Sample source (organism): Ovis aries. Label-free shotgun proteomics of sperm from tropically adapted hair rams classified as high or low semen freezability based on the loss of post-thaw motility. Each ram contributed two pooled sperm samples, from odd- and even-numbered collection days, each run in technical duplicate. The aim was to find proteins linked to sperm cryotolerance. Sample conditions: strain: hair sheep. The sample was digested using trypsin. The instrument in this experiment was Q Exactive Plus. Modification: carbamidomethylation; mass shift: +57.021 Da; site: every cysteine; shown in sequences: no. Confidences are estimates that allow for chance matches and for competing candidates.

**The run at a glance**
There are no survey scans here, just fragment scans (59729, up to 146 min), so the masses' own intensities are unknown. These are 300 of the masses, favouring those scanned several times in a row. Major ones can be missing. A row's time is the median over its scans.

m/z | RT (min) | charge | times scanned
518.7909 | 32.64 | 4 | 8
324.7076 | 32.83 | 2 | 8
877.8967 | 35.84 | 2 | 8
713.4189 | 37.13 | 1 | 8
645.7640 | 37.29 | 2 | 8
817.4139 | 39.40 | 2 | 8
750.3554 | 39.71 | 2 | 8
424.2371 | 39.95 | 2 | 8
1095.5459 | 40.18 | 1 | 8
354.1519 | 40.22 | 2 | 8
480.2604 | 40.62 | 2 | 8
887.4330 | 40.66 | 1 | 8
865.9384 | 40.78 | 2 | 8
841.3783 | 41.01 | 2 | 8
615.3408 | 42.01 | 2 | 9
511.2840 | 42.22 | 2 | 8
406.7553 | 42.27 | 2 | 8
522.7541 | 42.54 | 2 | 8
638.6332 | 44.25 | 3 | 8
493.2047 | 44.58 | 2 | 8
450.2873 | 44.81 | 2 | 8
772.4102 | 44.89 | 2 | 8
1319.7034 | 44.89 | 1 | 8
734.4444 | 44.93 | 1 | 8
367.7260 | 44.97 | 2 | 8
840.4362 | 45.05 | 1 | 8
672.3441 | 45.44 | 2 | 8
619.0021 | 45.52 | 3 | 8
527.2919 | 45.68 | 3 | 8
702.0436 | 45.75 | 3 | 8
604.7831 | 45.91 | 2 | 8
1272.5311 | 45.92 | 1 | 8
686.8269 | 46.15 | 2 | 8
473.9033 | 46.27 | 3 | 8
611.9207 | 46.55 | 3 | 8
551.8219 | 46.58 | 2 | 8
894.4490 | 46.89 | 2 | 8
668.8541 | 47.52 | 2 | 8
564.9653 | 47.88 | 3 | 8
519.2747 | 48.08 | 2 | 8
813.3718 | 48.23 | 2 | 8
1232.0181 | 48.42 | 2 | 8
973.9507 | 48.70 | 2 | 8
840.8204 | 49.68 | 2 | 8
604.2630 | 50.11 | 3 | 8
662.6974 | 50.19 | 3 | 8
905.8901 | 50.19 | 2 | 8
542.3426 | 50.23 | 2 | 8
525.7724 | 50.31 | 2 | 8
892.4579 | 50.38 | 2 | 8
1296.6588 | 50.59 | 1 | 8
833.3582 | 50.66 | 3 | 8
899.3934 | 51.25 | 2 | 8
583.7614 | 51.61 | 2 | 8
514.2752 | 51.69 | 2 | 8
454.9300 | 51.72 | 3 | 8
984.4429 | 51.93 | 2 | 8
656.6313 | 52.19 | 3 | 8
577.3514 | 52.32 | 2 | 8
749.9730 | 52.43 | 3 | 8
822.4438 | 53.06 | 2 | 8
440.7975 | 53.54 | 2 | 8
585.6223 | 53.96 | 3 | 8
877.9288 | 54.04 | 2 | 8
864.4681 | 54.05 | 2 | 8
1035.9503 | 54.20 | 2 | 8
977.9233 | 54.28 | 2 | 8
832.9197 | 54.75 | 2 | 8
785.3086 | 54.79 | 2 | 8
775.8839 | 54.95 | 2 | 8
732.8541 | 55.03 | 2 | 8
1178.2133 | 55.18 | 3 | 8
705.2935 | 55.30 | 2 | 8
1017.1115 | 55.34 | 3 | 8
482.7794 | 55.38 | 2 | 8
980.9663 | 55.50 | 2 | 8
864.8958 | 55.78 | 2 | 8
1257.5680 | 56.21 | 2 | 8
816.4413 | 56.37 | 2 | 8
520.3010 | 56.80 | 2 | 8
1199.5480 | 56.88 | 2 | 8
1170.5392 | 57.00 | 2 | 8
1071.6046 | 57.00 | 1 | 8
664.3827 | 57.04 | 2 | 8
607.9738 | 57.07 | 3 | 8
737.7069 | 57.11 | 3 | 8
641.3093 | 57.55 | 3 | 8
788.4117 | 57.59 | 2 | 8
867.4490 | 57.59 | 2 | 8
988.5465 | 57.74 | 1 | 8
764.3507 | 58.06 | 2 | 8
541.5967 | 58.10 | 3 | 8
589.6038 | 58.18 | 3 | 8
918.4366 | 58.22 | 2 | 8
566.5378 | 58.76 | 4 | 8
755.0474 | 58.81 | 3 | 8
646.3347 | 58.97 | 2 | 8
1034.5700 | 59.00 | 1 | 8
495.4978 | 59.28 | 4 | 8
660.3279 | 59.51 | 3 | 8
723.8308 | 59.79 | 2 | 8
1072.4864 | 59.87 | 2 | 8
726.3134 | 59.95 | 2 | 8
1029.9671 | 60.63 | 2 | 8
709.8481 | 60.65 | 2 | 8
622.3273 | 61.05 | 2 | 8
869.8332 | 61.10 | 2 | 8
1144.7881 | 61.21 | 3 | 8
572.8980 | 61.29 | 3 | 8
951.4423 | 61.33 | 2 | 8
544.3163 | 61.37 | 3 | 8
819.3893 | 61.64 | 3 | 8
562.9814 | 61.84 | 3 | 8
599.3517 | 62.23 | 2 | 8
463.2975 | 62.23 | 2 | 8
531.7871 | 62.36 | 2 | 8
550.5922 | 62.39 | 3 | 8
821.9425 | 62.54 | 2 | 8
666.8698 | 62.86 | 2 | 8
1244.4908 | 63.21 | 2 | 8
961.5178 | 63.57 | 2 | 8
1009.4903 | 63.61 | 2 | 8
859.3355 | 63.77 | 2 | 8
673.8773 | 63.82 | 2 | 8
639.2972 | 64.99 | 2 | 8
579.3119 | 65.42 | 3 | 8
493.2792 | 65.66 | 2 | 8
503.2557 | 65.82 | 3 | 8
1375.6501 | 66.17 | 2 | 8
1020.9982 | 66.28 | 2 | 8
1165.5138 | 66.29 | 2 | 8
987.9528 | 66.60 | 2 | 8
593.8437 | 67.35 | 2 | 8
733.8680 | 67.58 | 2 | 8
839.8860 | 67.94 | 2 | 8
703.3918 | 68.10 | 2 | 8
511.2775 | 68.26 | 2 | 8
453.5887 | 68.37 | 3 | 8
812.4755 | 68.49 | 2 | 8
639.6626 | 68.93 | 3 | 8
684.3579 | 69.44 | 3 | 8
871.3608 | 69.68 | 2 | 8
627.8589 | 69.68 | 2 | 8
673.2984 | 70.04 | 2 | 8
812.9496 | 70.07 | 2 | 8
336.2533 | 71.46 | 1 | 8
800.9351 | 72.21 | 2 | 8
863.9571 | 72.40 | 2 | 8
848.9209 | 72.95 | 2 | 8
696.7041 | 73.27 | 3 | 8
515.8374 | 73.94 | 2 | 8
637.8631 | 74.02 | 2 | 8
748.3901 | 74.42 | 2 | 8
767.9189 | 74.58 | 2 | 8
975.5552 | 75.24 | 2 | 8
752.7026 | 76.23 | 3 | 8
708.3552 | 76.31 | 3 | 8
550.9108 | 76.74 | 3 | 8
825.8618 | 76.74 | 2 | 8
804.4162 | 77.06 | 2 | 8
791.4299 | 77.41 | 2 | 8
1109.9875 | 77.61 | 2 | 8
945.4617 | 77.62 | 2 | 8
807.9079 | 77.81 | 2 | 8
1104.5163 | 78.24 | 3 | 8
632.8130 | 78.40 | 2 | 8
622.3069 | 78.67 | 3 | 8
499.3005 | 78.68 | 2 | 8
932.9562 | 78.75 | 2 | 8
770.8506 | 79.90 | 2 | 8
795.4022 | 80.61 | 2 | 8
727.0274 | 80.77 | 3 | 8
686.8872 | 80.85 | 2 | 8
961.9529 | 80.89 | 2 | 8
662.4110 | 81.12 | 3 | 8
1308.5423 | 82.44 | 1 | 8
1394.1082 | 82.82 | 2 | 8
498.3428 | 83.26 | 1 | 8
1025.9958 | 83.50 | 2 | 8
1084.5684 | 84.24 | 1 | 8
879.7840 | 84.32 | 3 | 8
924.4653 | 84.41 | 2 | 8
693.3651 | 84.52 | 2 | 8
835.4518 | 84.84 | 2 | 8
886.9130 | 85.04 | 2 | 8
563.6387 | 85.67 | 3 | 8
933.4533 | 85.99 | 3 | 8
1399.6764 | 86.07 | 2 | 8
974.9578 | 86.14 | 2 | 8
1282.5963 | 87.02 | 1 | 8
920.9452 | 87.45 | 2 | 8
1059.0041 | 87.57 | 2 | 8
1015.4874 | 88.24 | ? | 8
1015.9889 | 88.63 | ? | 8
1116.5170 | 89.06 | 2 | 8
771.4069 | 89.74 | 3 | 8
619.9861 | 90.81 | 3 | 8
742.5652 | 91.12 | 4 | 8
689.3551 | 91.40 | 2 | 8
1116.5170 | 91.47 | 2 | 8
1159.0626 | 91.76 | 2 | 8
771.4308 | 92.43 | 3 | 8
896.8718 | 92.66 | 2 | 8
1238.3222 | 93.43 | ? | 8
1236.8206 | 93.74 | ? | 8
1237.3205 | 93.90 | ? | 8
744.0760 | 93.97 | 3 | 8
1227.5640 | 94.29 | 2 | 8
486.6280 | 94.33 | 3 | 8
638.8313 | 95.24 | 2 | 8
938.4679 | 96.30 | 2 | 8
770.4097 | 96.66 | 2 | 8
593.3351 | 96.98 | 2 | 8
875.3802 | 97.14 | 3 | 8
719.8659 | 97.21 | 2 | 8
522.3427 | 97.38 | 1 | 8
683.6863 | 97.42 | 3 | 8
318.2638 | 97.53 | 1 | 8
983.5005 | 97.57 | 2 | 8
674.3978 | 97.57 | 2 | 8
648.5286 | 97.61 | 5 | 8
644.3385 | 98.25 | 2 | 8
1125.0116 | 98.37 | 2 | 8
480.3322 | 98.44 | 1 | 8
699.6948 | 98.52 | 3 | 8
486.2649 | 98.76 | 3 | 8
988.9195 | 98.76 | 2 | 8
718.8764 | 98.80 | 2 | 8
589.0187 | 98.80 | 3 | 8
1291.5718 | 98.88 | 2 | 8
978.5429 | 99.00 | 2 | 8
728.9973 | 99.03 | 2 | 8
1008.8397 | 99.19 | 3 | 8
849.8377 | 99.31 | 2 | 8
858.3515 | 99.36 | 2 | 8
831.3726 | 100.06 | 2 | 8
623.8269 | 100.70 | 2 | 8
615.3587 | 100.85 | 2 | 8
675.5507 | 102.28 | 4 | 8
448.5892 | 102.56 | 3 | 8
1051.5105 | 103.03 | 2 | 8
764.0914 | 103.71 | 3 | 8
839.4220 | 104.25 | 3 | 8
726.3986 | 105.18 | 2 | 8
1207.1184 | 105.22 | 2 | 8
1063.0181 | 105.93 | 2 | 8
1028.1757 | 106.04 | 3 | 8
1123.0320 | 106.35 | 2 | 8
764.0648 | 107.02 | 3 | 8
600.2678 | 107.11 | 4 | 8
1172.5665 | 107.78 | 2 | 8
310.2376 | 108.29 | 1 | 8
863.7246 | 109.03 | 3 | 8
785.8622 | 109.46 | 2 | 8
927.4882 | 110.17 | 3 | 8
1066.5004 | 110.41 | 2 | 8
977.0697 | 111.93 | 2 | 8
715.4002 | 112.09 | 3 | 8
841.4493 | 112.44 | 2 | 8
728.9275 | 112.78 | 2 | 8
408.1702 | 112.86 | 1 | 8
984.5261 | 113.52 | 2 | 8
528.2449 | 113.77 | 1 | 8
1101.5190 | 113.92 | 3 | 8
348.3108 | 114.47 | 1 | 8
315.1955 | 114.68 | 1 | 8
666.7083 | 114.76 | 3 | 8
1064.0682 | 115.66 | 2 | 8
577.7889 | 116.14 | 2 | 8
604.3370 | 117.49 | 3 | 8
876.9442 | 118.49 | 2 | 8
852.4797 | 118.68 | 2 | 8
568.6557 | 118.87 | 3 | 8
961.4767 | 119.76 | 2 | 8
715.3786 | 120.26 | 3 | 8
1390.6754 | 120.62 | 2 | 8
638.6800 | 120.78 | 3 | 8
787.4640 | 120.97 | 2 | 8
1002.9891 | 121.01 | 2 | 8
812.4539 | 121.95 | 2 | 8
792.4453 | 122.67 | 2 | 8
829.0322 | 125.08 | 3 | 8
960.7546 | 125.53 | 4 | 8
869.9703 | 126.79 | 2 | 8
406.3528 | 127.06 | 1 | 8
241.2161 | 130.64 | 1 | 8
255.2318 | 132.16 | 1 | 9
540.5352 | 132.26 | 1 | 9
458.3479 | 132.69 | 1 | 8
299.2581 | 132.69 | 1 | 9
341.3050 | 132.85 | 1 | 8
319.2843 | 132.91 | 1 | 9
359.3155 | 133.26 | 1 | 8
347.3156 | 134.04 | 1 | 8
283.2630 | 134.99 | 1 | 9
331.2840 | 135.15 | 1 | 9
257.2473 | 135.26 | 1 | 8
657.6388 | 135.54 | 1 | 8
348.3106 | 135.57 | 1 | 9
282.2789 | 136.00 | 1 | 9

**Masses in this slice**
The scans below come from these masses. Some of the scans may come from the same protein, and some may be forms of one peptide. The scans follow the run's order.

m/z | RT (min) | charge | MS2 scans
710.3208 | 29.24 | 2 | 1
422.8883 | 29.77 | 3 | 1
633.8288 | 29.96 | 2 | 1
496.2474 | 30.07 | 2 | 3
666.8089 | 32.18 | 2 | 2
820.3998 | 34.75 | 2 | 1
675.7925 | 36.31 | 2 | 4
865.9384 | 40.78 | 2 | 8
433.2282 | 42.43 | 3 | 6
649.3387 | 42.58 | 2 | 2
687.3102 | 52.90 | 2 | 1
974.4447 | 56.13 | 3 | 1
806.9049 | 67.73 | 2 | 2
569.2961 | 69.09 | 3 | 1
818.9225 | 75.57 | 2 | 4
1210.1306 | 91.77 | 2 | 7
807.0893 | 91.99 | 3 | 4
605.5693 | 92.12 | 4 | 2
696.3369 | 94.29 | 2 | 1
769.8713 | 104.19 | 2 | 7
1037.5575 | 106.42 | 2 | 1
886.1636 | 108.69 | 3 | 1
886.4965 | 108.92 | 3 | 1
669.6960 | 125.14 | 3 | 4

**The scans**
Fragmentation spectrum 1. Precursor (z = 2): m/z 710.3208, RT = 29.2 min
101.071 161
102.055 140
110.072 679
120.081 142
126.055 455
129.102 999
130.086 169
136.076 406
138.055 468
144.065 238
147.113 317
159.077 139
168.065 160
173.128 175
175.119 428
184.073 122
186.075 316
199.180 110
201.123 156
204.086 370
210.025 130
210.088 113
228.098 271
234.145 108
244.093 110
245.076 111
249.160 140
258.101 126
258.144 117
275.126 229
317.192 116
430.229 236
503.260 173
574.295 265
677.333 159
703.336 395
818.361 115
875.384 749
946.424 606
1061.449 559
Proposed peptide: ASSLDAGDEAGEAAR
How sure: 0.99
Lower-ranked matches: nothing close
From: Serine/threonine-protein phosphatase 4 regulatory subunit 1 (JEQ12_011979, A0A836CS75)
Peak labels: imm(E) (102.055) | b2 (159.077) | y1 (175.119) | b3-H2O (228.098) | int. DAG (244.093) | y3 (317.192) | y5 (503.260) | y6 (574.295) | y7 (703.336) | y8 (818.361) | y9 (875.384) | y10 (946.424) | y11 (1061.449)

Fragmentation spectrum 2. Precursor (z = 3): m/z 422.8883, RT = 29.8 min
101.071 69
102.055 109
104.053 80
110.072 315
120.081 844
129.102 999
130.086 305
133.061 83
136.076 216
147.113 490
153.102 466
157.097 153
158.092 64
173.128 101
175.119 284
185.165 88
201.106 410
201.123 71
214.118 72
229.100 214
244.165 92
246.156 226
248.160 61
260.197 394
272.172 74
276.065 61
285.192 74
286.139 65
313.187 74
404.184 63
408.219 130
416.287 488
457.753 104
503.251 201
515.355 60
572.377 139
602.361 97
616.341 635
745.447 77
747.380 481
Proposed peptide: FKDCGSGVGVIK
How sure: 0.90
Lower-ranked matches: nothing close
From: NPC intracellular cholesterol transporter 2 (JEQ12_018467, A0A6P3TPJ2)
Peak labels: imm(F) (120.081) | y1-H2O (129.102) | y1-NH3 (130.086) | y1 (147.113) | int. GVG (214.118) | y2 (260.197) | int. GVGV (313.187) | y4 (416.287) | y5 (515.355) | y6 (572.377)

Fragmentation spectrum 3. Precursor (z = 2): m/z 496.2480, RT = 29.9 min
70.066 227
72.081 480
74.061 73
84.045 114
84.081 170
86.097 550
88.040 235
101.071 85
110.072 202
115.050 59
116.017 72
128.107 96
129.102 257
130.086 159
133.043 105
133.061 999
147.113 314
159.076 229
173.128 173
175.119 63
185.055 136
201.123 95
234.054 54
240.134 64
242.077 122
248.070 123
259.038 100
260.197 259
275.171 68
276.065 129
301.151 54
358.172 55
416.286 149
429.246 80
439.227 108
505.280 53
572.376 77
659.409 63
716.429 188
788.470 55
Relative to scan 2, this peptide measures about 275.16 Da lighter. Recurring here: scan 2's y1, y2, y4 and y6.
Proposed peptide: DCGSGVGVIK
How sure: 0.99
Lower-ranked matches: nothing close
From: NPC intracellular cholesterol transporter 2 (JEQ12_018467, A0A6P3TPJ2)
Peak labels: imm(V) (72.081) | imm(K-NH3) (84.081) | imm(L/I) (86.097) | a1 (88.040) | y1-H2O (129.102) | y1-NH3 (130.086) | imm(C(cam)) (133.043) | y1 (147.113) | a2 (248.070) | y2 (260.197) | b2 (276.065) | int. GSGV (301.151) | y4 (416.286) | y6 (572.376) | y7 (659.409) | y8 (716.429)

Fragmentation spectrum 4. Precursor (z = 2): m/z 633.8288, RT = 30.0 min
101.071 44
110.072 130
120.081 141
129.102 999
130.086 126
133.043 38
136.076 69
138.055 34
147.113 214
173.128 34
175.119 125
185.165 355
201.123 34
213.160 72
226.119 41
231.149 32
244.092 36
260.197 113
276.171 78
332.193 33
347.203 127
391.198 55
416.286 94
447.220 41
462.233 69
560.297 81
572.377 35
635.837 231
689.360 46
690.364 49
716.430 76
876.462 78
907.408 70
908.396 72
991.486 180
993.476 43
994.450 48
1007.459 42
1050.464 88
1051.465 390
Same neutral mass as scan 2, in a different charge state and at about the same time. Recurring here: that scan's y1, y2, y4 and y6.
Proposed peptide: FKDCGSGVGVIK
How sure: 0.99
Lower-ranked matches: nothing close
From: NPC intracellular cholesterol transporter 2 (JEQ12_018467, A0A6P3TPJ2)
Peak labels: imm(F) (120.081) | y1-H2O (129.102) | y1-NH3 (130.086) | imm(C(cam)) (133.043) | y1 (147.113) | y2 (260.197) | b2 (276.171) | b3 (391.198) | y4 (416.286) | y11++ (560.297) | y6 (572.377) | y8 (716.430) | y9 (876.462) | b9 (908.396) | y10 (991.486) | b10 (1007.459)

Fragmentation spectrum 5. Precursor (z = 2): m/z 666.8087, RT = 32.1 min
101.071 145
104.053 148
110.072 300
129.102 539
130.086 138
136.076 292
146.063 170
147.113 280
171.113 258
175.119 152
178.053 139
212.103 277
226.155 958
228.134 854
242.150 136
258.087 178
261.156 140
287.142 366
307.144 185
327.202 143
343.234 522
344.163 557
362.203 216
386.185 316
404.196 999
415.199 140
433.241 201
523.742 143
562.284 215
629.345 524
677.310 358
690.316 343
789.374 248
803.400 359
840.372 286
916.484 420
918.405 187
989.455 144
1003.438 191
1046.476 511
Proposed peptide: [Acetyl]-MLGAECPKPCK
How sure: 0.99
Lower-ranked matches: nothing close
From: Cytochrome c oxidase subunit (JEQ12_005717, A0A836A2Y2)
Peak labels: imm(M) (104.053) | y1-H2O (129.102) | y1-NH3 (130.086) | a1 (146.063) | y1 (147.113) | int. LGA (242.150) | b2 (287.142) | y2 (307.144) | b3 (344.163) | y3-H2O (386.185) | y3 (404.196) | b4 (415.199) | y9++ (523.742) | y5 (629.345) | y6 (789.374) | y8 (989.455) | y9 (1046.476)

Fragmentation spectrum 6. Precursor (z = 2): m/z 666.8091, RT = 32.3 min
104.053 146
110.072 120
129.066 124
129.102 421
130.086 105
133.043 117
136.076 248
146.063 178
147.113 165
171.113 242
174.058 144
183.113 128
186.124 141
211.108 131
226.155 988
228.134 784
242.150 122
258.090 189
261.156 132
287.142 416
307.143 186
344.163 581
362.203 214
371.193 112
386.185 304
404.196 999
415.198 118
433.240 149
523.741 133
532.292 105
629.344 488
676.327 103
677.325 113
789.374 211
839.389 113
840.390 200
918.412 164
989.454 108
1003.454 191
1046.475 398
The same precursor as scan 5 and at about the same time. The peaks in common include that scan's y1, y2, y3, y5, y6, y8, y9 and y9++.
Proposed peptide: [Acetyl]-MLGAECPKPCK
How sure: 0.99
Lower-ranked matches: nothing close
From: Cytochrome c oxidase subunit (JEQ12_005717, A0A836A2Y2)
Peak labels: imm(M) (104.053) | int. GA (129.066) | y1-H2O (129.102) | y1-NH3 (130.086) | imm(C(cam)) (133.043) | a1 (146.063) | y1 (147.113) | int. LG (171.113) | b1 (174.058) | int. PK (226.155) | int. LGA (242.150) | int. CP (258.090) | b2 (287.142) | y2 (307.143) | b3 (344.163) | int. LGAE (371.193) | y3-H2O (386.185) | y3 (404.196) | b4 (415.198) | y9++ (523.741) | y4 (532.292) | y5 (629.344) | y6 (789.374) | y7 (918.412) | y8 (989.454) | y9 (1046.475)

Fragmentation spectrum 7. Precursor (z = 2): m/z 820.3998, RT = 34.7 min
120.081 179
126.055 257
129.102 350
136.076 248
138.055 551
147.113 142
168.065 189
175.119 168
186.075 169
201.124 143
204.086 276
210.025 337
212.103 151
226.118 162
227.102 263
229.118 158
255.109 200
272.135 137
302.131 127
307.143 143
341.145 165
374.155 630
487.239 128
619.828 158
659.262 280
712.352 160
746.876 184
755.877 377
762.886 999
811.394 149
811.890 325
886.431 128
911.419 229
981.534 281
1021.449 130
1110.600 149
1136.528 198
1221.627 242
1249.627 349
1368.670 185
Proposed peptide: DREEEIRPQLPEE
How sure: 0.99
Lower-ranked matches: nothing close
From: Uncharacterized protein (A0AC11E7U5)
Peak labels: int. PQ (226.118) | int. PE (227.102) | b2-NH3 (255.109) | b2 (272.135) | y3 (374.155) | y4 (487.239) | b5 (659.262) | y6 (712.352) | b12++ (746.876) | y12++ (762.886) | precursor-H2O++ (811.394) | precursor-NH3++ (811.890) | b7-NH3 (911.419) | y8 (981.534) | b9-NH3 (1136.528) | b10-NH3 (1249.627) | y11 (1368.670)

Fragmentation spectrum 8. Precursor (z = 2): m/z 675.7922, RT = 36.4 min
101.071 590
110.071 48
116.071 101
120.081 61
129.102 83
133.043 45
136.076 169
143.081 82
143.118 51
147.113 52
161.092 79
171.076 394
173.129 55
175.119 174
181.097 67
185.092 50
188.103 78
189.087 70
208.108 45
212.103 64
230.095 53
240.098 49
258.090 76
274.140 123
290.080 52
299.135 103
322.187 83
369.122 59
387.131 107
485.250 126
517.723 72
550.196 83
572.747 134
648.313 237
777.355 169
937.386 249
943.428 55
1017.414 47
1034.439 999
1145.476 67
Proposed peptide: STQPCEYYFR
How sure: 0.99
Lower-ranked matches: nothing close
From: Cytochrome c oxidase subunit (JEQ12_005717, A0A836A2Y2)
Peak labels: imm(Q) (101.071) | imm(F) (120.081) | imm(C(cam)) (133.043) | imm(Y) (136.076) | a2 (161.092) | b2-H2O (171.076) | y1 (175.119) | b2 (189.087) | int. PC-CO (230.095) | int. PC (258.090) | int. CE (290.080) | b3-H2O (299.135) | y2 (322.187) | int. PCE-H2O (369.122) | int. PCE (387.131) | y3 (485.250) | y7++ (517.723) | int. PCEY (550.196) | y8-H2O++ (572.747) | y4 (648.313) | y5 (777.355) | y6 (937.386) | y7-NH3 (1017.414) | y7 (1034.439) | y8-NH3 (1145.476)

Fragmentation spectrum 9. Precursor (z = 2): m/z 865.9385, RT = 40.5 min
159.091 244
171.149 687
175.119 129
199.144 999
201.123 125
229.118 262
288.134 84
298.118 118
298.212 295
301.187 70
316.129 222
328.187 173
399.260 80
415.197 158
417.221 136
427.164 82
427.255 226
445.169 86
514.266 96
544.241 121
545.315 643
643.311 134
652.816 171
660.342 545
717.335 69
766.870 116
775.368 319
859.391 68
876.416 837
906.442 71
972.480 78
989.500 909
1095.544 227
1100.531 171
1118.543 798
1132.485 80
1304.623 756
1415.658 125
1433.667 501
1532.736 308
Proposed peptide: VVVEWELTDDKNQR
How sure: 0.99
Lower-ranked matches: nothing close
From: NPC intracellular cholesterol transporter 2 (JEQ12_018467, A0A6P3TPJ2)
Peak labels: imm(W) (159.091) | a2 (171.149) | y1 (175.119) | b2 (199.144) | int. VE-CO (201.123) | int. VE (229.118) | int. EW-CO (288.134) | int. EW-H2O (298.118) | b3 (298.212) | int. EW (316.129) | int. VVE (328.187) | a4 (399.260) | int. VEW (415.197) | y3 (417.221) | int. EWE-H2O (427.164) | b4 (427.255) | int. EWE (445.169) | int. VVEW (514.266) | int. VEWE (544.241) | y4 (545.315) | y5-NH3 (643.311) | y10++ (652.816) | y5 (660.342) | y11++ (717.335) | y12++ (766.870) | y6 (775.368) | y7-NH3 (859.391) | y7 (876.416) | y8-NH3 (972.480) | y8 (989.500) | y9-H2O (1100.531) | y9 (1118.543) | y10 (1304.623) | y11-H2O (1415.658) | y11 (1433.667) | y12 (1532.736)

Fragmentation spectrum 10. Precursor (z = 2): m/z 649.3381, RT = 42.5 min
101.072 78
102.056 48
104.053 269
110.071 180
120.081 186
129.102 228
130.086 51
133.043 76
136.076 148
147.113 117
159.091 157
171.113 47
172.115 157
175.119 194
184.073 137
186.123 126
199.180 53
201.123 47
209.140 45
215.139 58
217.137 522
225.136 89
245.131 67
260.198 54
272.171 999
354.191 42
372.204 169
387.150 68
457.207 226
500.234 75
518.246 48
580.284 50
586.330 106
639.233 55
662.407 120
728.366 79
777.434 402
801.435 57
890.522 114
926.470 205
Proposed peptide: GKWPTPPFDPR
How sure: 0.99
Lower-ranked matches: nothing close
From: Cytochrome c oxidase subunit (JEQ12_005717, A0A836A2Y2)
Peak labels: imm(F) (120.081) | imm(W) (159.091) | y1 (175.119) | b2 (186.123) | y2 (272.171) | b3-H2O (354.191) | b3 (372.204) | int. PPFD (457.207) | y6 (728.366) | y8 (926.470)

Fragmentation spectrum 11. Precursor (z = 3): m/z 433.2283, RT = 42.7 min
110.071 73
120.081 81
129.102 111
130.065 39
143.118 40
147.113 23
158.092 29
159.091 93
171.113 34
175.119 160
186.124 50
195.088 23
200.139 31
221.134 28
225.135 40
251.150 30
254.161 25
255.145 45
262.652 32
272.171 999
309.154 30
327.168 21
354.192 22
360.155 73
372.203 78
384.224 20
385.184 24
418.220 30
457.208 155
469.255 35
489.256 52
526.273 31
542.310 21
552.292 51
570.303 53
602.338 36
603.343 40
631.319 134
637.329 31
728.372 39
Same neutral mass as scan 10, in a different charge state and at about the same time. The peaks in common include that scan's b2, b3, y1, y2 and y6.
Proposed peptide: GKWPTPPFDPR
How sure: 0.99
Lower-ranked matches: nothing close
From: Cytochrome c oxidase subunit (JEQ12_005717, A0A836A2Y2)
Peak labels: imm(F) (120.081) | y1-NH3 (158.092) | imm(W) (159.091) | y1 (175.119) | b2 (186.124) | y2-H2O (254.161) | y2-NH3 (255.145) | y2 (272.171) | b3-H2O (354.192) | int. PFD (360.155) | b3 (372.203) | int. WPT (385.184) | int. PPFD (457.208) | b4 (469.255) | a5 (542.310) | b5-H2O (552.292) | b5 (570.303) | y5 (631.319) | y6 (728.372)

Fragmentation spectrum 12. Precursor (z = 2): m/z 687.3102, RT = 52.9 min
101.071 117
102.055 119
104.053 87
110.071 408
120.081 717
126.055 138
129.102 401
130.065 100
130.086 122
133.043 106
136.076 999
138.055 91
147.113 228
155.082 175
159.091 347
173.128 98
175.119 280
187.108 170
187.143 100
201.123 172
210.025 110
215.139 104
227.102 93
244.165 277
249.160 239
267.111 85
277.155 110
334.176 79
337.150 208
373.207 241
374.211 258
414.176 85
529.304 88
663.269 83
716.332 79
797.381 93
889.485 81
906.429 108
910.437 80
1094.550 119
Proposed peptide: [Gln->pyro-Glu]-QAPGMCFAFHPK
How sure: 0.90
Lower-ranked matches: nothing close
From: Dynein axonemal intermediate chain 4 (JEQ12_000433, A0A836ANR2)
Peak labels: imm(Q) (101.071) | imm(M) (104.053) | imm(H) (110.071) | imm(F) (120.081) | y1-H2O (129.102) | y1-NH3 (130.086) | imm(C(cam)) (133.043) | y1 (147.113) | a2 (155.082) | y2 (244.165) | b4 (337.150) | y7 (906.429)

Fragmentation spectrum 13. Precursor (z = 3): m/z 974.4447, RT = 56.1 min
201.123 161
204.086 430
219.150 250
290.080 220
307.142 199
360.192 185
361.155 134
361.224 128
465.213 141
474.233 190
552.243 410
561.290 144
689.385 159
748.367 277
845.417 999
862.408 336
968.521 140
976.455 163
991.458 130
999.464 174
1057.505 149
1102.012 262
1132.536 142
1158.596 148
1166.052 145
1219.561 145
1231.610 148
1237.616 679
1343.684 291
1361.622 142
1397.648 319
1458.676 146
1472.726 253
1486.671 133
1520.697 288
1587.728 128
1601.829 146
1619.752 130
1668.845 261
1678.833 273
Proposed peptide: SLCETGYLGIRPEYCNYPPVSGTCK
How sure: 0.90
Lower-ranked matches: nothing close
From: Uncharacterized protein (A0AC11E7U5)
Peak labels: b2 (201.123) | y2 (307.142) | b3 (361.155) | y4 (465.213) | y5 (552.243) | y7 (748.367) | y8 (845.417) | y9-NH3 (991.458) | y17++ (999.464) | y20++ (1166.052)
Apparently also in the isolation window: VFPVYNPATGEQVCEVQEADKADIDK, charge 3, m/z 974.80; its peaks: y5 (561.290) | y6 (689.385) | y11 (1231.610) | y13 (1520.697) | y14 (1619.752)

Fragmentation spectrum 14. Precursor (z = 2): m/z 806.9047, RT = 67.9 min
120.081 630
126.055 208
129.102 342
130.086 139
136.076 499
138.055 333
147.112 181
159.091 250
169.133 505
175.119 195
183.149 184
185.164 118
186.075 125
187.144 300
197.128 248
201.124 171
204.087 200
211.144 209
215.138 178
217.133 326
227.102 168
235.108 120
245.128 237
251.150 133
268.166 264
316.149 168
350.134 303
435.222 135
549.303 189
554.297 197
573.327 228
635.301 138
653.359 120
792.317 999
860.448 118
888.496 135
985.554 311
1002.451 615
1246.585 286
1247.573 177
Proposed peptide: GIPVPFPIPESDGCK
How sure: 0.80
Lower-ranked matches: nothing close
From: NPC intracellular cholesterol transporter 2 (JEQ12_018467, A0A6P3TPJ2), if the peptide is right
Peak labels: imm(F) (120.081) | y1-H2O (129.102) | y1-NH3 (130.086) | y1 (147.112) | b3 (268.166) | y7 (792.317) | y9 (1002.451) | y11 (1246.585)

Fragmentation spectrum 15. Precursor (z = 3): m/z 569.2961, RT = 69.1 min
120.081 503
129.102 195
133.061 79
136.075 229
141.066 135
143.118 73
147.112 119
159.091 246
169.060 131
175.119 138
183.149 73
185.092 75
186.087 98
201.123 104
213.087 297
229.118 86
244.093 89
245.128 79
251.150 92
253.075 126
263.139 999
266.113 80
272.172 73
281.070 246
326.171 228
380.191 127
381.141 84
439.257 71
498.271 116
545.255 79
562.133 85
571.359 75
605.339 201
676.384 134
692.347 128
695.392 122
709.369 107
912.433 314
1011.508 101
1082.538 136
Proposed peptide: ANPDLLAVGYGHFGFK
How sure: 0.90
Lower-ranked matches: nothing close
From: Dynein axonemal intermediate chain 4 (JEQ12_000433, A0A836ANR2)
Peak labels: imm(F) (120.081) | y1-H2O (129.102) | imm(Y) (136.075) | y1 (147.112) | b2-NH3 (169.060) | b2 (186.087) | b3-NH3 (266.113) | int. PDL (326.171) | b4-NH3 (381.141) | int. PDLL (439.257) | y4 (498.271) | y6 (692.347) | y8 (912.433) | y9 (1011.508) | y10 (1082.538)

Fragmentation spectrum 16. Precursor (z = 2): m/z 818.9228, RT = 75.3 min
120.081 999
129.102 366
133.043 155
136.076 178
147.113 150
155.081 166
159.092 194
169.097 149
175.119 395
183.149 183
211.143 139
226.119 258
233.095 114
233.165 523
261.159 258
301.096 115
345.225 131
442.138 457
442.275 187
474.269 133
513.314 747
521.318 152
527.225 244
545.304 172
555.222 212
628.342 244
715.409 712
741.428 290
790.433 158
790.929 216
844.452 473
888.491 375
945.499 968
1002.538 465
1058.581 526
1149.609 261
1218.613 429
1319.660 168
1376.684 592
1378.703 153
Proposed peptide: FLGTCLTEGLAEVAR
How sure: 0.99
Lower-ranked matches: nothing close
From: DPY30 domain containing 1 (DYDC1, A0AC11DH16)
Peak labels: imm(F) (120.081) | imm(C(cam)) (133.043) | y1 (175.119) | a2 (233.165) | b2 (261.159) | y3 (345.225) | y4 (474.269) | y5 (545.304) | y7 (715.409) | y8 (844.452) | y9 (945.499) | y10 (1058.581) | y11 (1218.613) | y12 (1319.660) | y13 (1376.684)

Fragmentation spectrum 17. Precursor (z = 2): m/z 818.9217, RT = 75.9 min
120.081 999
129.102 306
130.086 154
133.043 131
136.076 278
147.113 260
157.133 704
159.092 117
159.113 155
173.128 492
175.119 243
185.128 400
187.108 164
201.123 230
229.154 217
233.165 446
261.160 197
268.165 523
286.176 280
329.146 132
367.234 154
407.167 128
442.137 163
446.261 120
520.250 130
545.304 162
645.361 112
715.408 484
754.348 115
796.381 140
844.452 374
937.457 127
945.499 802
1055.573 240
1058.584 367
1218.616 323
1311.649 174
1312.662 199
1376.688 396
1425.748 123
The same precursor as scan 16. Recurring here: scan 16's y1, y5, y7, y8, y9, y10, y11 and y13.
Proposed peptide: FLGTCLTEGLAEVAR
How sure: 0.99
Lower-ranked matches: nothing close
From: DPY30 domain containing 1 (DYDC1, A0AC11DH16)
Peak labels: imm(F) (120.081) | imm(C(cam)) (133.043) | int. LA-CO (157.133) | y1 (175.119) | int. LA (185.128) | a2 (233.165) | b2 (261.160) | y5 (545.304) | y7 (715.408) | y8 (844.452) | y9 (945.499) | y10 (1058.584) | y11 (1218.616) | y13 (1376.688)

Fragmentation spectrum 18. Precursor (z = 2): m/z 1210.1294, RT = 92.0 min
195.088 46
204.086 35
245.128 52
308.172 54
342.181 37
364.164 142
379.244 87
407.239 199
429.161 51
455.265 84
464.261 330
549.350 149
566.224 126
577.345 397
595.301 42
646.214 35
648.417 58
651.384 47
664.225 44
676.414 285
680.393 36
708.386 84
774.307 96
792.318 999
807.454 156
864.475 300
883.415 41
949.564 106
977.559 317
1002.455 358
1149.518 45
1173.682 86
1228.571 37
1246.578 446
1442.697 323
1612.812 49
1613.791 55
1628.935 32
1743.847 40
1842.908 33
Proposed peptide: AVVHGIVMGIPVPFPIPESDGCK
How sure: 0.99
Lower-ranked matches: nothing close
From: NPC intracellular cholesterol transporter 2 (JEQ12_018467, A0A6P3TPJ2)
Peak labels: int. HG (195.088) | int. PF (245.128) | int. HGI (308.172) | int. PFP (342.181) | y3 (364.164) | a4 (379.244) | b4 (407.239) | int. PESD (429.161) | int. PFPI (455.265) | b5 (464.261) | a6 (549.350) | y5 (566.224) | b6 (577.345) | int. PESDGC (646.214) | a7 (648.417) | int. PVPFPI (651.384) | b7 (676.414) | y7-H2O (774.307) | y7 (792.318) | b8 (807.454) | b9 (864.475) | a10 (949.564) | b10 (977.559) | y9 (1002.455) | y10 (1149.518) | b12 (1173.682) | y11-H2O (1228.571) | y11 (1246.578) | y13 (1442.697) | y15 (1612.812) | y16 (1743.847) | y17 (1842.908)

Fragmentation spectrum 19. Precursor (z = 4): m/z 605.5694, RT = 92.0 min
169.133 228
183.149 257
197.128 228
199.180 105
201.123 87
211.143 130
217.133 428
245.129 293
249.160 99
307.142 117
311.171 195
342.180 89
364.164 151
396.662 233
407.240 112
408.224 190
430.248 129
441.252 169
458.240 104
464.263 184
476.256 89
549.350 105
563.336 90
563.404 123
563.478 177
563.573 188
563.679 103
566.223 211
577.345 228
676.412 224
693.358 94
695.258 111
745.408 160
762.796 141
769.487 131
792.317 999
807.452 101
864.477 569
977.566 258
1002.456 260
Same neutral mass as scan 18, at another charge and at about the same time. Shared peaks include that scan's b7, b8, b9, b10, y3, y5, y7 and y9.
Proposed peptide: AVVHGIVMGIPVPFPIPESDGCK
How sure: 0.99
Lower-ranked matches: nothing close
From: NPC intracellular cholesterol transporter 2 (JEQ12_018467, A0A6P3TPJ2)
Peak labels: int. PV-CO (169.133) | int. IP-CO (183.149) | int. PV (197.128) | int. IP (211.143) | int. PF-CO (217.133) | int. PF (245.129) | y2 (307.142) | int. PFP (342.180) | y3 (364.164) | y7++ (396.662) | b4 (407.240) | int. PVPF (441.252) | b5 (464.263) | a6 (549.350) | y5 (566.223) | b6 (577.345) | b7 (676.412) | y7 (792.317) | b8 (807.452) | b9 (864.477) | b10 (977.566) | y9 (1002.456)

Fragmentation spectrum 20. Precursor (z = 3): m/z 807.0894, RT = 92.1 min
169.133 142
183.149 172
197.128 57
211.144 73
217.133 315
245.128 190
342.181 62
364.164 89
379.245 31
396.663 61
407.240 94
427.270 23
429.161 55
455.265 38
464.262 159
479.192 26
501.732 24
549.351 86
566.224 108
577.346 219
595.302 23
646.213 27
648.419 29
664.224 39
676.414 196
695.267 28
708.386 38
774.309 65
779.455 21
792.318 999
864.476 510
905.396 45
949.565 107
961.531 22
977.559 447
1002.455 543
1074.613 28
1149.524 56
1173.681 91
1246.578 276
Same neutral mass as scan 18, in a different charge state and at about the same time. Shared peaks include that scan's b10, b12, y3, y5, y7, y9, y10 and y11.
Proposed peptide: AVVHGIVMGIPVPFPIPESDGCK
How sure: 0.99
Lower-ranked matches: nothing close
From: NPC intracellular cholesterol transporter 2 (JEQ12_018467, A0A6P3TPJ2)
Peak labels: int. PV-CO (169.133) | int. IP-CO (183.149) | int. PV (197.128) | int. IP (211.144) | int. PF-CO (217.133) | int. PF (245.128) | int. PFP (342.181) | y3 (364.164) | a4 (379.245) | y7++ (396.663) | b4 (407.240) | int. PESD (429.161) | int. PFPI (455.265) | b5 (464.262) | y4 (479.192) | y9++ (501.732) | a6 (549.351) | y5 (566.224) | b6 (577.346) | int. PESDGC (646.213) | a7 (648.419) | b7 (676.414) | y6 (695.267) | y7-H2O (774.309) | y7 (792.318) | b9 (864.476) | y8 (905.396) | a10 (949.565) | b10 (977.559) | y9 (1002.455) | b11 (1074.613) | y10 (1149.524) | b12 (1173.681) | y11 (1246.578)

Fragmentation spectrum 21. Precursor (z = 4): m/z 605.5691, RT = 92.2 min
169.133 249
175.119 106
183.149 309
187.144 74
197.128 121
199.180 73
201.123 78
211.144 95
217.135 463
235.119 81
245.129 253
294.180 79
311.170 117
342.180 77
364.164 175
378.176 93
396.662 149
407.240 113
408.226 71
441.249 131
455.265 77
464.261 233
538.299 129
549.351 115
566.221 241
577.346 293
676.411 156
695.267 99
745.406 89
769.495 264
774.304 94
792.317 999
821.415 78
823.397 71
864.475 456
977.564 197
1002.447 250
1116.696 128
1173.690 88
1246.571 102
The same neutral mass as scan 20, in a different charge state and at about the same time. Recurring here: scan 20's b12, y3, y5, y6, y7, y7++, y9 and y11.
Proposed peptide: AVVHGIVMGIPVPFPIPESDGCK
How sure: 0.99
Lower-ranked matches: nothing close
From: NPC intracellular cholesterol transporter 2 (JEQ12_018467, A0A6P3TPJ2)
Peak labels: int. PV-CO (169.133) | int. IP-CO (183.149) | int. PV (197.128) | int. IP (211.144) | int. PF-CO (217.135) | int. PF (245.129) | int. PVP (294.180) | int. PFP (342.180) | y3 (364.164) | y7++ (396.662) | b4 (407.240) | int. PVPF (441.249) | int. PFPI (455.265) | b5 (464.261) | int. PVPFP (538.299) | a6 (549.351) | y5 (566.221) | b6 (577.346) | b7 (676.411) | y6 (695.267) | y7-H2O (774.304) | y7 (792.317) | b9 (864.475) | b10 (977.564) | y9 (1002.447) | b12 (1173.690) | y11 (1246.571)

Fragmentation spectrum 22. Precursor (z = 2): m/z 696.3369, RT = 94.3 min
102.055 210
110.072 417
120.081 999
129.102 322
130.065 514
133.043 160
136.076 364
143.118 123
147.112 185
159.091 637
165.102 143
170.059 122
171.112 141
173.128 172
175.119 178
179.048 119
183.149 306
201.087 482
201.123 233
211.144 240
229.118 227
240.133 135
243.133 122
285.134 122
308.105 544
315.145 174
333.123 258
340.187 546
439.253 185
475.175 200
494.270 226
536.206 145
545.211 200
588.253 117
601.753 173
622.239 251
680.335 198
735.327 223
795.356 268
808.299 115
Proposed peptide: FCWQIPIEVEA
How sure: 0.45
Lower-ranked matches: nothing close
From: NPC intracellular cholesterol transporter 2 (JEQ12_018467, A0A6P3TPJ2), if the peptide is right
Peak labels: imm(E) (102.055) | imm(F) (120.081) | imm(C(cam)) (133.043) | imm(W) (159.091) | y2-H2O (201.087) | b2 (308.105) | int. PIE (340.187) | int. PIEV (439.253) | int. CWQ (475.175) | b4 (622.239) | b5 (735.327)

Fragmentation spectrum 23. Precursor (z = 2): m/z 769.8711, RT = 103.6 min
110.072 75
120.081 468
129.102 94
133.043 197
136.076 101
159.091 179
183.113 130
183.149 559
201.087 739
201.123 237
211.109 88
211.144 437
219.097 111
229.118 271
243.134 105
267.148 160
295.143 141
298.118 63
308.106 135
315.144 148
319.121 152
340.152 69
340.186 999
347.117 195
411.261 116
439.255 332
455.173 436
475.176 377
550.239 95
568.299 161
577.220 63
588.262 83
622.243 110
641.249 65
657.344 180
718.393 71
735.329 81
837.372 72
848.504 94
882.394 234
Proposed peptide: FFCWQIPIEVEA
How sure: 0.90
Lower-ranked matches: nothing close
From: NPC intracellular cholesterol transporter 2 (JEQ12_018467, A0A6P3TPJ2)
Peak labels: imm(F) (120.081) | imm(C(cam)) (133.043) | imm(W) (159.091) | y2-H2O (201.087) | y2 (219.097) | a2 (267.148) | b2 (295.143) | int. PIE (340.186) | int. PIEV (439.255) | b3 (455.173) | int. CWQ (475.176) | int. PIEVE (568.299) | int. CWQI (588.262) | int. FCWQ (622.243) | b4 (641.249) | y6 (657.344) | b6 (882.394)

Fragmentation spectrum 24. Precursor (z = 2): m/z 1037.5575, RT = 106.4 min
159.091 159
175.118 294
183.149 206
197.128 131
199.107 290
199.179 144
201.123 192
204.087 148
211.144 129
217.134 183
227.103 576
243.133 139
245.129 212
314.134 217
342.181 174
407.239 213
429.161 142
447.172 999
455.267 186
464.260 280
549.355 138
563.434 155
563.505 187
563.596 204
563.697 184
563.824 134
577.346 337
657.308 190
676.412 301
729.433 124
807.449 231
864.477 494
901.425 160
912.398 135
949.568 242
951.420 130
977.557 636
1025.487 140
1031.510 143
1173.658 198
Compared with scan 18, the neutral mass is about 345.14 Da lighter. Shared peaks include scan 18's b4, b5, b6, b7, b8, b9 and b10. Shifted by that mass: scan 18's y7 to 447.172 (y4 here), y9 to 657.308 (y6 here), y11 to 901.425 (y8 here).
Proposed peptide: AVVHGIVMGIPVPFPIPESD
How sure: 0.99
Lower-ranked matches: nothing close
From: NPC intracellular cholesterol transporter 2 (JEQ12_018467, A0A6P3TPJ2)
Peak labels: int. IP-CO (183.149) | int. PV (197.128) | int. PE-CO (199.107) | int. IP (211.144) | int. PF-CO (217.134) | int. PE (227.103) | int. PF (245.129) | int. PES (314.134) | int. PFP (342.181) | b4 (407.239) | y4-H2O (429.161) | y4 (447.172) | int. PFPI (455.267) | b5 (464.260) | b6 (577.346) | y6 (657.308) | b7 (676.412) | b8 (807.449) | b9 (864.477) | y8 (901.425) | a10 (949.568) | b10 (977.557)

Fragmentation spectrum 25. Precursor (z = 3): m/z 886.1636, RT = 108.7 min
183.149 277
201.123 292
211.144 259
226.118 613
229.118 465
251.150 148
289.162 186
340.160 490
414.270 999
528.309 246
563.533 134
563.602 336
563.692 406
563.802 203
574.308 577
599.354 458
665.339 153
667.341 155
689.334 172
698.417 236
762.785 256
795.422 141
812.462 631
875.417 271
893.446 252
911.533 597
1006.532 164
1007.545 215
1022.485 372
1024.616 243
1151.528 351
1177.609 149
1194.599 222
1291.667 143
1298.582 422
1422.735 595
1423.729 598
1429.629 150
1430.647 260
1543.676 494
Proposed peptide: VEIWDLHISTLDPLIVNVANPGIK
How sure: 0.99
Lower-ranked matches: nothing close
From: Dynein axonemal intermediate chain 4 (JEQ12_000433, A0A836ANR2)
Peak labels: int. PL-CO (183.149) | a2 (201.123) | int. PL (211.144) | b2 (229.118) | int. LH (251.150) | int. ANPG (340.160) | y4 (414.270) | y5 (528.309) | y6 (599.354) | y7 (698.417) | y8-NH3 (795.422) | y8 (812.462) | b7 (893.446) | y9 (911.533) | b8 (1006.532) | y10 (1024.616) | b10 (1194.599) | b12 (1422.735) | b12 13C (1423.729)

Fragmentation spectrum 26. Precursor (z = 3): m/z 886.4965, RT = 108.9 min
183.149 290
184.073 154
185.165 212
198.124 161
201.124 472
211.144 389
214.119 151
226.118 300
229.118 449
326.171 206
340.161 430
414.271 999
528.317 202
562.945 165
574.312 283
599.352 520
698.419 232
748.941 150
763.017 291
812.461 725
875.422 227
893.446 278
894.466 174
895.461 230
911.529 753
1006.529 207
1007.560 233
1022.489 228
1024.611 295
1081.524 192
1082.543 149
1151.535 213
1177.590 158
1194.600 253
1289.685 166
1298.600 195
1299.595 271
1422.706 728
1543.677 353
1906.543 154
Proposed peptide: VEIWDLHISTLDPLIVNVANPGIK with an M+1 precursor
How sure: 0.99
Lower-ranked matches: nothing close
From: Dynein axonemal intermediate chain 4 (JEQ12_000433, A0A836ANR2)
Peak labels: int. PL-CO (183.149) | a2 (201.124) | int. PL (211.144) | int. VN (214.119) | b2 (229.118) | int. LDP (326.171) | int. ANPG (340.161) | y4 (414.271) | y5 (528.317) | y6 (599.352) | y7 (698.419) | y8 (812.461) | b7 (893.446) | y9 (911.529) | b8 (1006.529) | y10 (1024.611) | b10 (1194.600) | b11-H2O (1289.685) | b12 (1422.706)

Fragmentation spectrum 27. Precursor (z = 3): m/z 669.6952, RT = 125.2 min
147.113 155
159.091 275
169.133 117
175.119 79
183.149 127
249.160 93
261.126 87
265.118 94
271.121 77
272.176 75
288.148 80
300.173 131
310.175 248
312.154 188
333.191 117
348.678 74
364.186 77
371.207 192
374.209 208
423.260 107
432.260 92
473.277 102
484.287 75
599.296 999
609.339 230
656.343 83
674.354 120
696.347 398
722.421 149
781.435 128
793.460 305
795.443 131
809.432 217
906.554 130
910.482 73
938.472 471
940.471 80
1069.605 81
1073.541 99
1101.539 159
Proposed peptide: MRPVDPIEYLALWIYK
How sure: 0.99
Lower-ranked matches: nothing close
From: DPY30 domain containing 1 (DYDC1, A0AC11DH16)
Peak labels: y1 (147.113) | imm(W) (159.091) | b2-NH3 (271.121) | int. LW-CO (272.176) | b2 (288.148) | int. LW (300.173) | y2 (310.175) | int. PVD (312.154) | b6++ (348.678) | int. ALW (371.207) | y3 (423.260) | int. LALW (484.287) | b5 (599.296) | y4 (609.339) | b6 (696.347) | y5 (722.421) | a7 (781.435) | y6 (793.460) | b7 (809.432) | a8 (910.482) | b8 (938.472) | y8 (1069.605) | a9 (1073.541) | b9 (1101.539)

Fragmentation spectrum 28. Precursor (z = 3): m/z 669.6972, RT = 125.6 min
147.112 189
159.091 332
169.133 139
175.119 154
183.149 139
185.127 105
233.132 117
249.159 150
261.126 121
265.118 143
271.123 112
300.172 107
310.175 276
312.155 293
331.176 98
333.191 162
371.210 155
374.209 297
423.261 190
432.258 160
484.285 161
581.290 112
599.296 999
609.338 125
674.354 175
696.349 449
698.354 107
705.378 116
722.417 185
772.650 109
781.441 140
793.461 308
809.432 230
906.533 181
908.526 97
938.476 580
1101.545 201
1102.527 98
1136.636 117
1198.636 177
Same precursor as scan 27 and at about the same time. Recurring here: that scan's b8, b9, y1, y2, y3, y4, y5 and y6.
Proposed peptide: MRPVDPIEYLALWIYK
How sure: 0.99
Lower-ranked matches: nothing close
From: DPY30 domain containing 1 (DYDC1, A0AC11DH16)
Peak labels: y1 (147.112) | imm(W) (159.091) | int. LA (185.127) | b2-NH3 (271.123) | int. LW (300.172) | y2 (310.175) | int. PVD (312.155) | int. ALW (371.210) | y3 (423.261) | b5-H2O (581.290) | b5 (599.296) | y4 (609.338) | b6 (696.349) | y5 (722.417) | a7 (781.441) | y6 (793.461) | b7 (809.432) | b8 (938.476) | b9 (1101.545)

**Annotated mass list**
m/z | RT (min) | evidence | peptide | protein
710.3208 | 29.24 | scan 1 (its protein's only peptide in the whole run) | ASSLDAGDEAGEAAR | Serine/threonine-protein phosphatase 4 regulatory subunit 1 (A0A836CS75) (rests on one peptide)
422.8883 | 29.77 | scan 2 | FKDCGSGVGVIK | NPC intracellular cholesterol transporter 2 (A0A6P3TPJ2)
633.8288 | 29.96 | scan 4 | FKDCGSGVGVIK | NPC intracellular cholesterol transporter 2 (A0A6P3TPJ2)
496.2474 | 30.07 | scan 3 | DCGSGVGVIK | NPC intracellular cholesterol transporter 2 (A0A6P3TPJ2)
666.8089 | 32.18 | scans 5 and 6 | [Acetyl]-MLGAECPKPCK | Cytochrome c oxidase subunit (A0A836A2Y2)
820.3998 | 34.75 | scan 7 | DREEEIRPQLPEE | Uncharacterized protein (A0AC11E7U5)
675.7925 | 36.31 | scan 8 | STQPCEYYFR | Cytochrome c oxidase subunit (A0A836A2Y2)
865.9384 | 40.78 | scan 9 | VVVEWELTDDKNQR | NPC intracellular cholesterol transporter 2 (A0A6P3TPJ2)
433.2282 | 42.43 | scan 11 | GKWPTPPFDPR | Cytochrome c oxidase subunit (A0A836A2Y2)
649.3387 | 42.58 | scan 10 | GKWPTPPFDPR | Cytochrome c oxidase subunit (A0A836A2Y2)
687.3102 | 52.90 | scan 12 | [Gln->pyro-Glu]-QAPGMCFAFHPK | Dynein axonemal intermediate chain 4 (A0A836ANR2)
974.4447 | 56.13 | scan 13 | SLCETGYLGIRPEYCNYPPVSGTCK | Uncharacterized protein (A0AC11E7U5)
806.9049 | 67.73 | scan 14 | GIPVPFPIPESDGCK (uncertain) | NPC intracellular cholesterol transporter 2 (A0A6P3TPJ2), if the peptide is right
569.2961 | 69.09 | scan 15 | ANPDLLAVGYGHFGFK | Dynein axonemal intermediate chain 4 (A0A836ANR2)
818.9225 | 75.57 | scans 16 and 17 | FLGTCLTEGLAEVAR | DYDC1
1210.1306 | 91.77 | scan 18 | AVVHGIVMGIPVPFPIPESDGCK | NPC intracellular cholesterol transporter 2 (A0A6P3TPJ2)
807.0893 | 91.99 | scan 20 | AVVHGIVMGIPVPFPIPESDGCK | NPC intracellular cholesterol transporter 2 (A0A6P3TPJ2)
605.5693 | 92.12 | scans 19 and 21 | AVVHGIVMGIPVPFPIPESDGCK | NPC intracellular cholesterol transporter 2 (A0A6P3TPJ2)
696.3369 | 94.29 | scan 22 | FCWQIPIEVEA (only a guess) | NPC intracellular cholesterol transporter 2 (A0A6P3TPJ2), if the peptide is right
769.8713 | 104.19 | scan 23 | FFCWQIPIEVEA | NPC intracellular cholesterol transporter 2 (A0A6P3TPJ2)
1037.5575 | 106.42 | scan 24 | AVVHGIVMGIPVPFPIPESD | NPC intracellular cholesterol transporter 2 (A0A6P3TPJ2)
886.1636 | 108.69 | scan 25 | VEIWDLHISTLDPLIVNVANPGIK | Dynein axonemal intermediate chain 4 (A0A836ANR2)
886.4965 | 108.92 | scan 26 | VEIWDLHISTLDPLIVNVANPGIK with an M+1 precursor | Dynein axonemal intermediate chain 4 (A0A836ANR2)
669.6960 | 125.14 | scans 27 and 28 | MRPVDPIEYLALWIYK | DYDC1

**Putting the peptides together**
- Scans 2, 3, 4, 9, 18, 19, 20, 21, 23 and 24: 6 peptides of NPC intracellular cholesterol transporter 2 (JEQ12_018467, A0A6P3TPJ2). These scans cover residues 24-35, 72-94 and 124-149 of its 149 residues. Scans 14 and 22 may belong here too.
- Scans 5, 6, 8, 10 and 11: 3 peptides of Cytochrome c oxidase subunit (JEQ12_005717, A0A836A2Y2). These scans cover residues 1-22 and 52-61 of its 88 residues.
- Scans 7 and 13: 2 peptides of Uncharacterized protein (A0AC11E7U5). These scans cover residues 33-57 and 102-114 of its 119 residues.
- Scans 12, 15, 25 and 26: 3 peptides of Dynein axonemal intermediate chain 4 (JEQ12_000433, A0A836ANR2). These scans cover residues 460-475, 624-635 and 735-758 of its 817 residues.
- Scans 16, 17, 27 and 28: 2 peptides of DPY30 domain containing 1 (DYDC1, A0AC11DH16). These scans cover residues 9-39 of its 190 residues.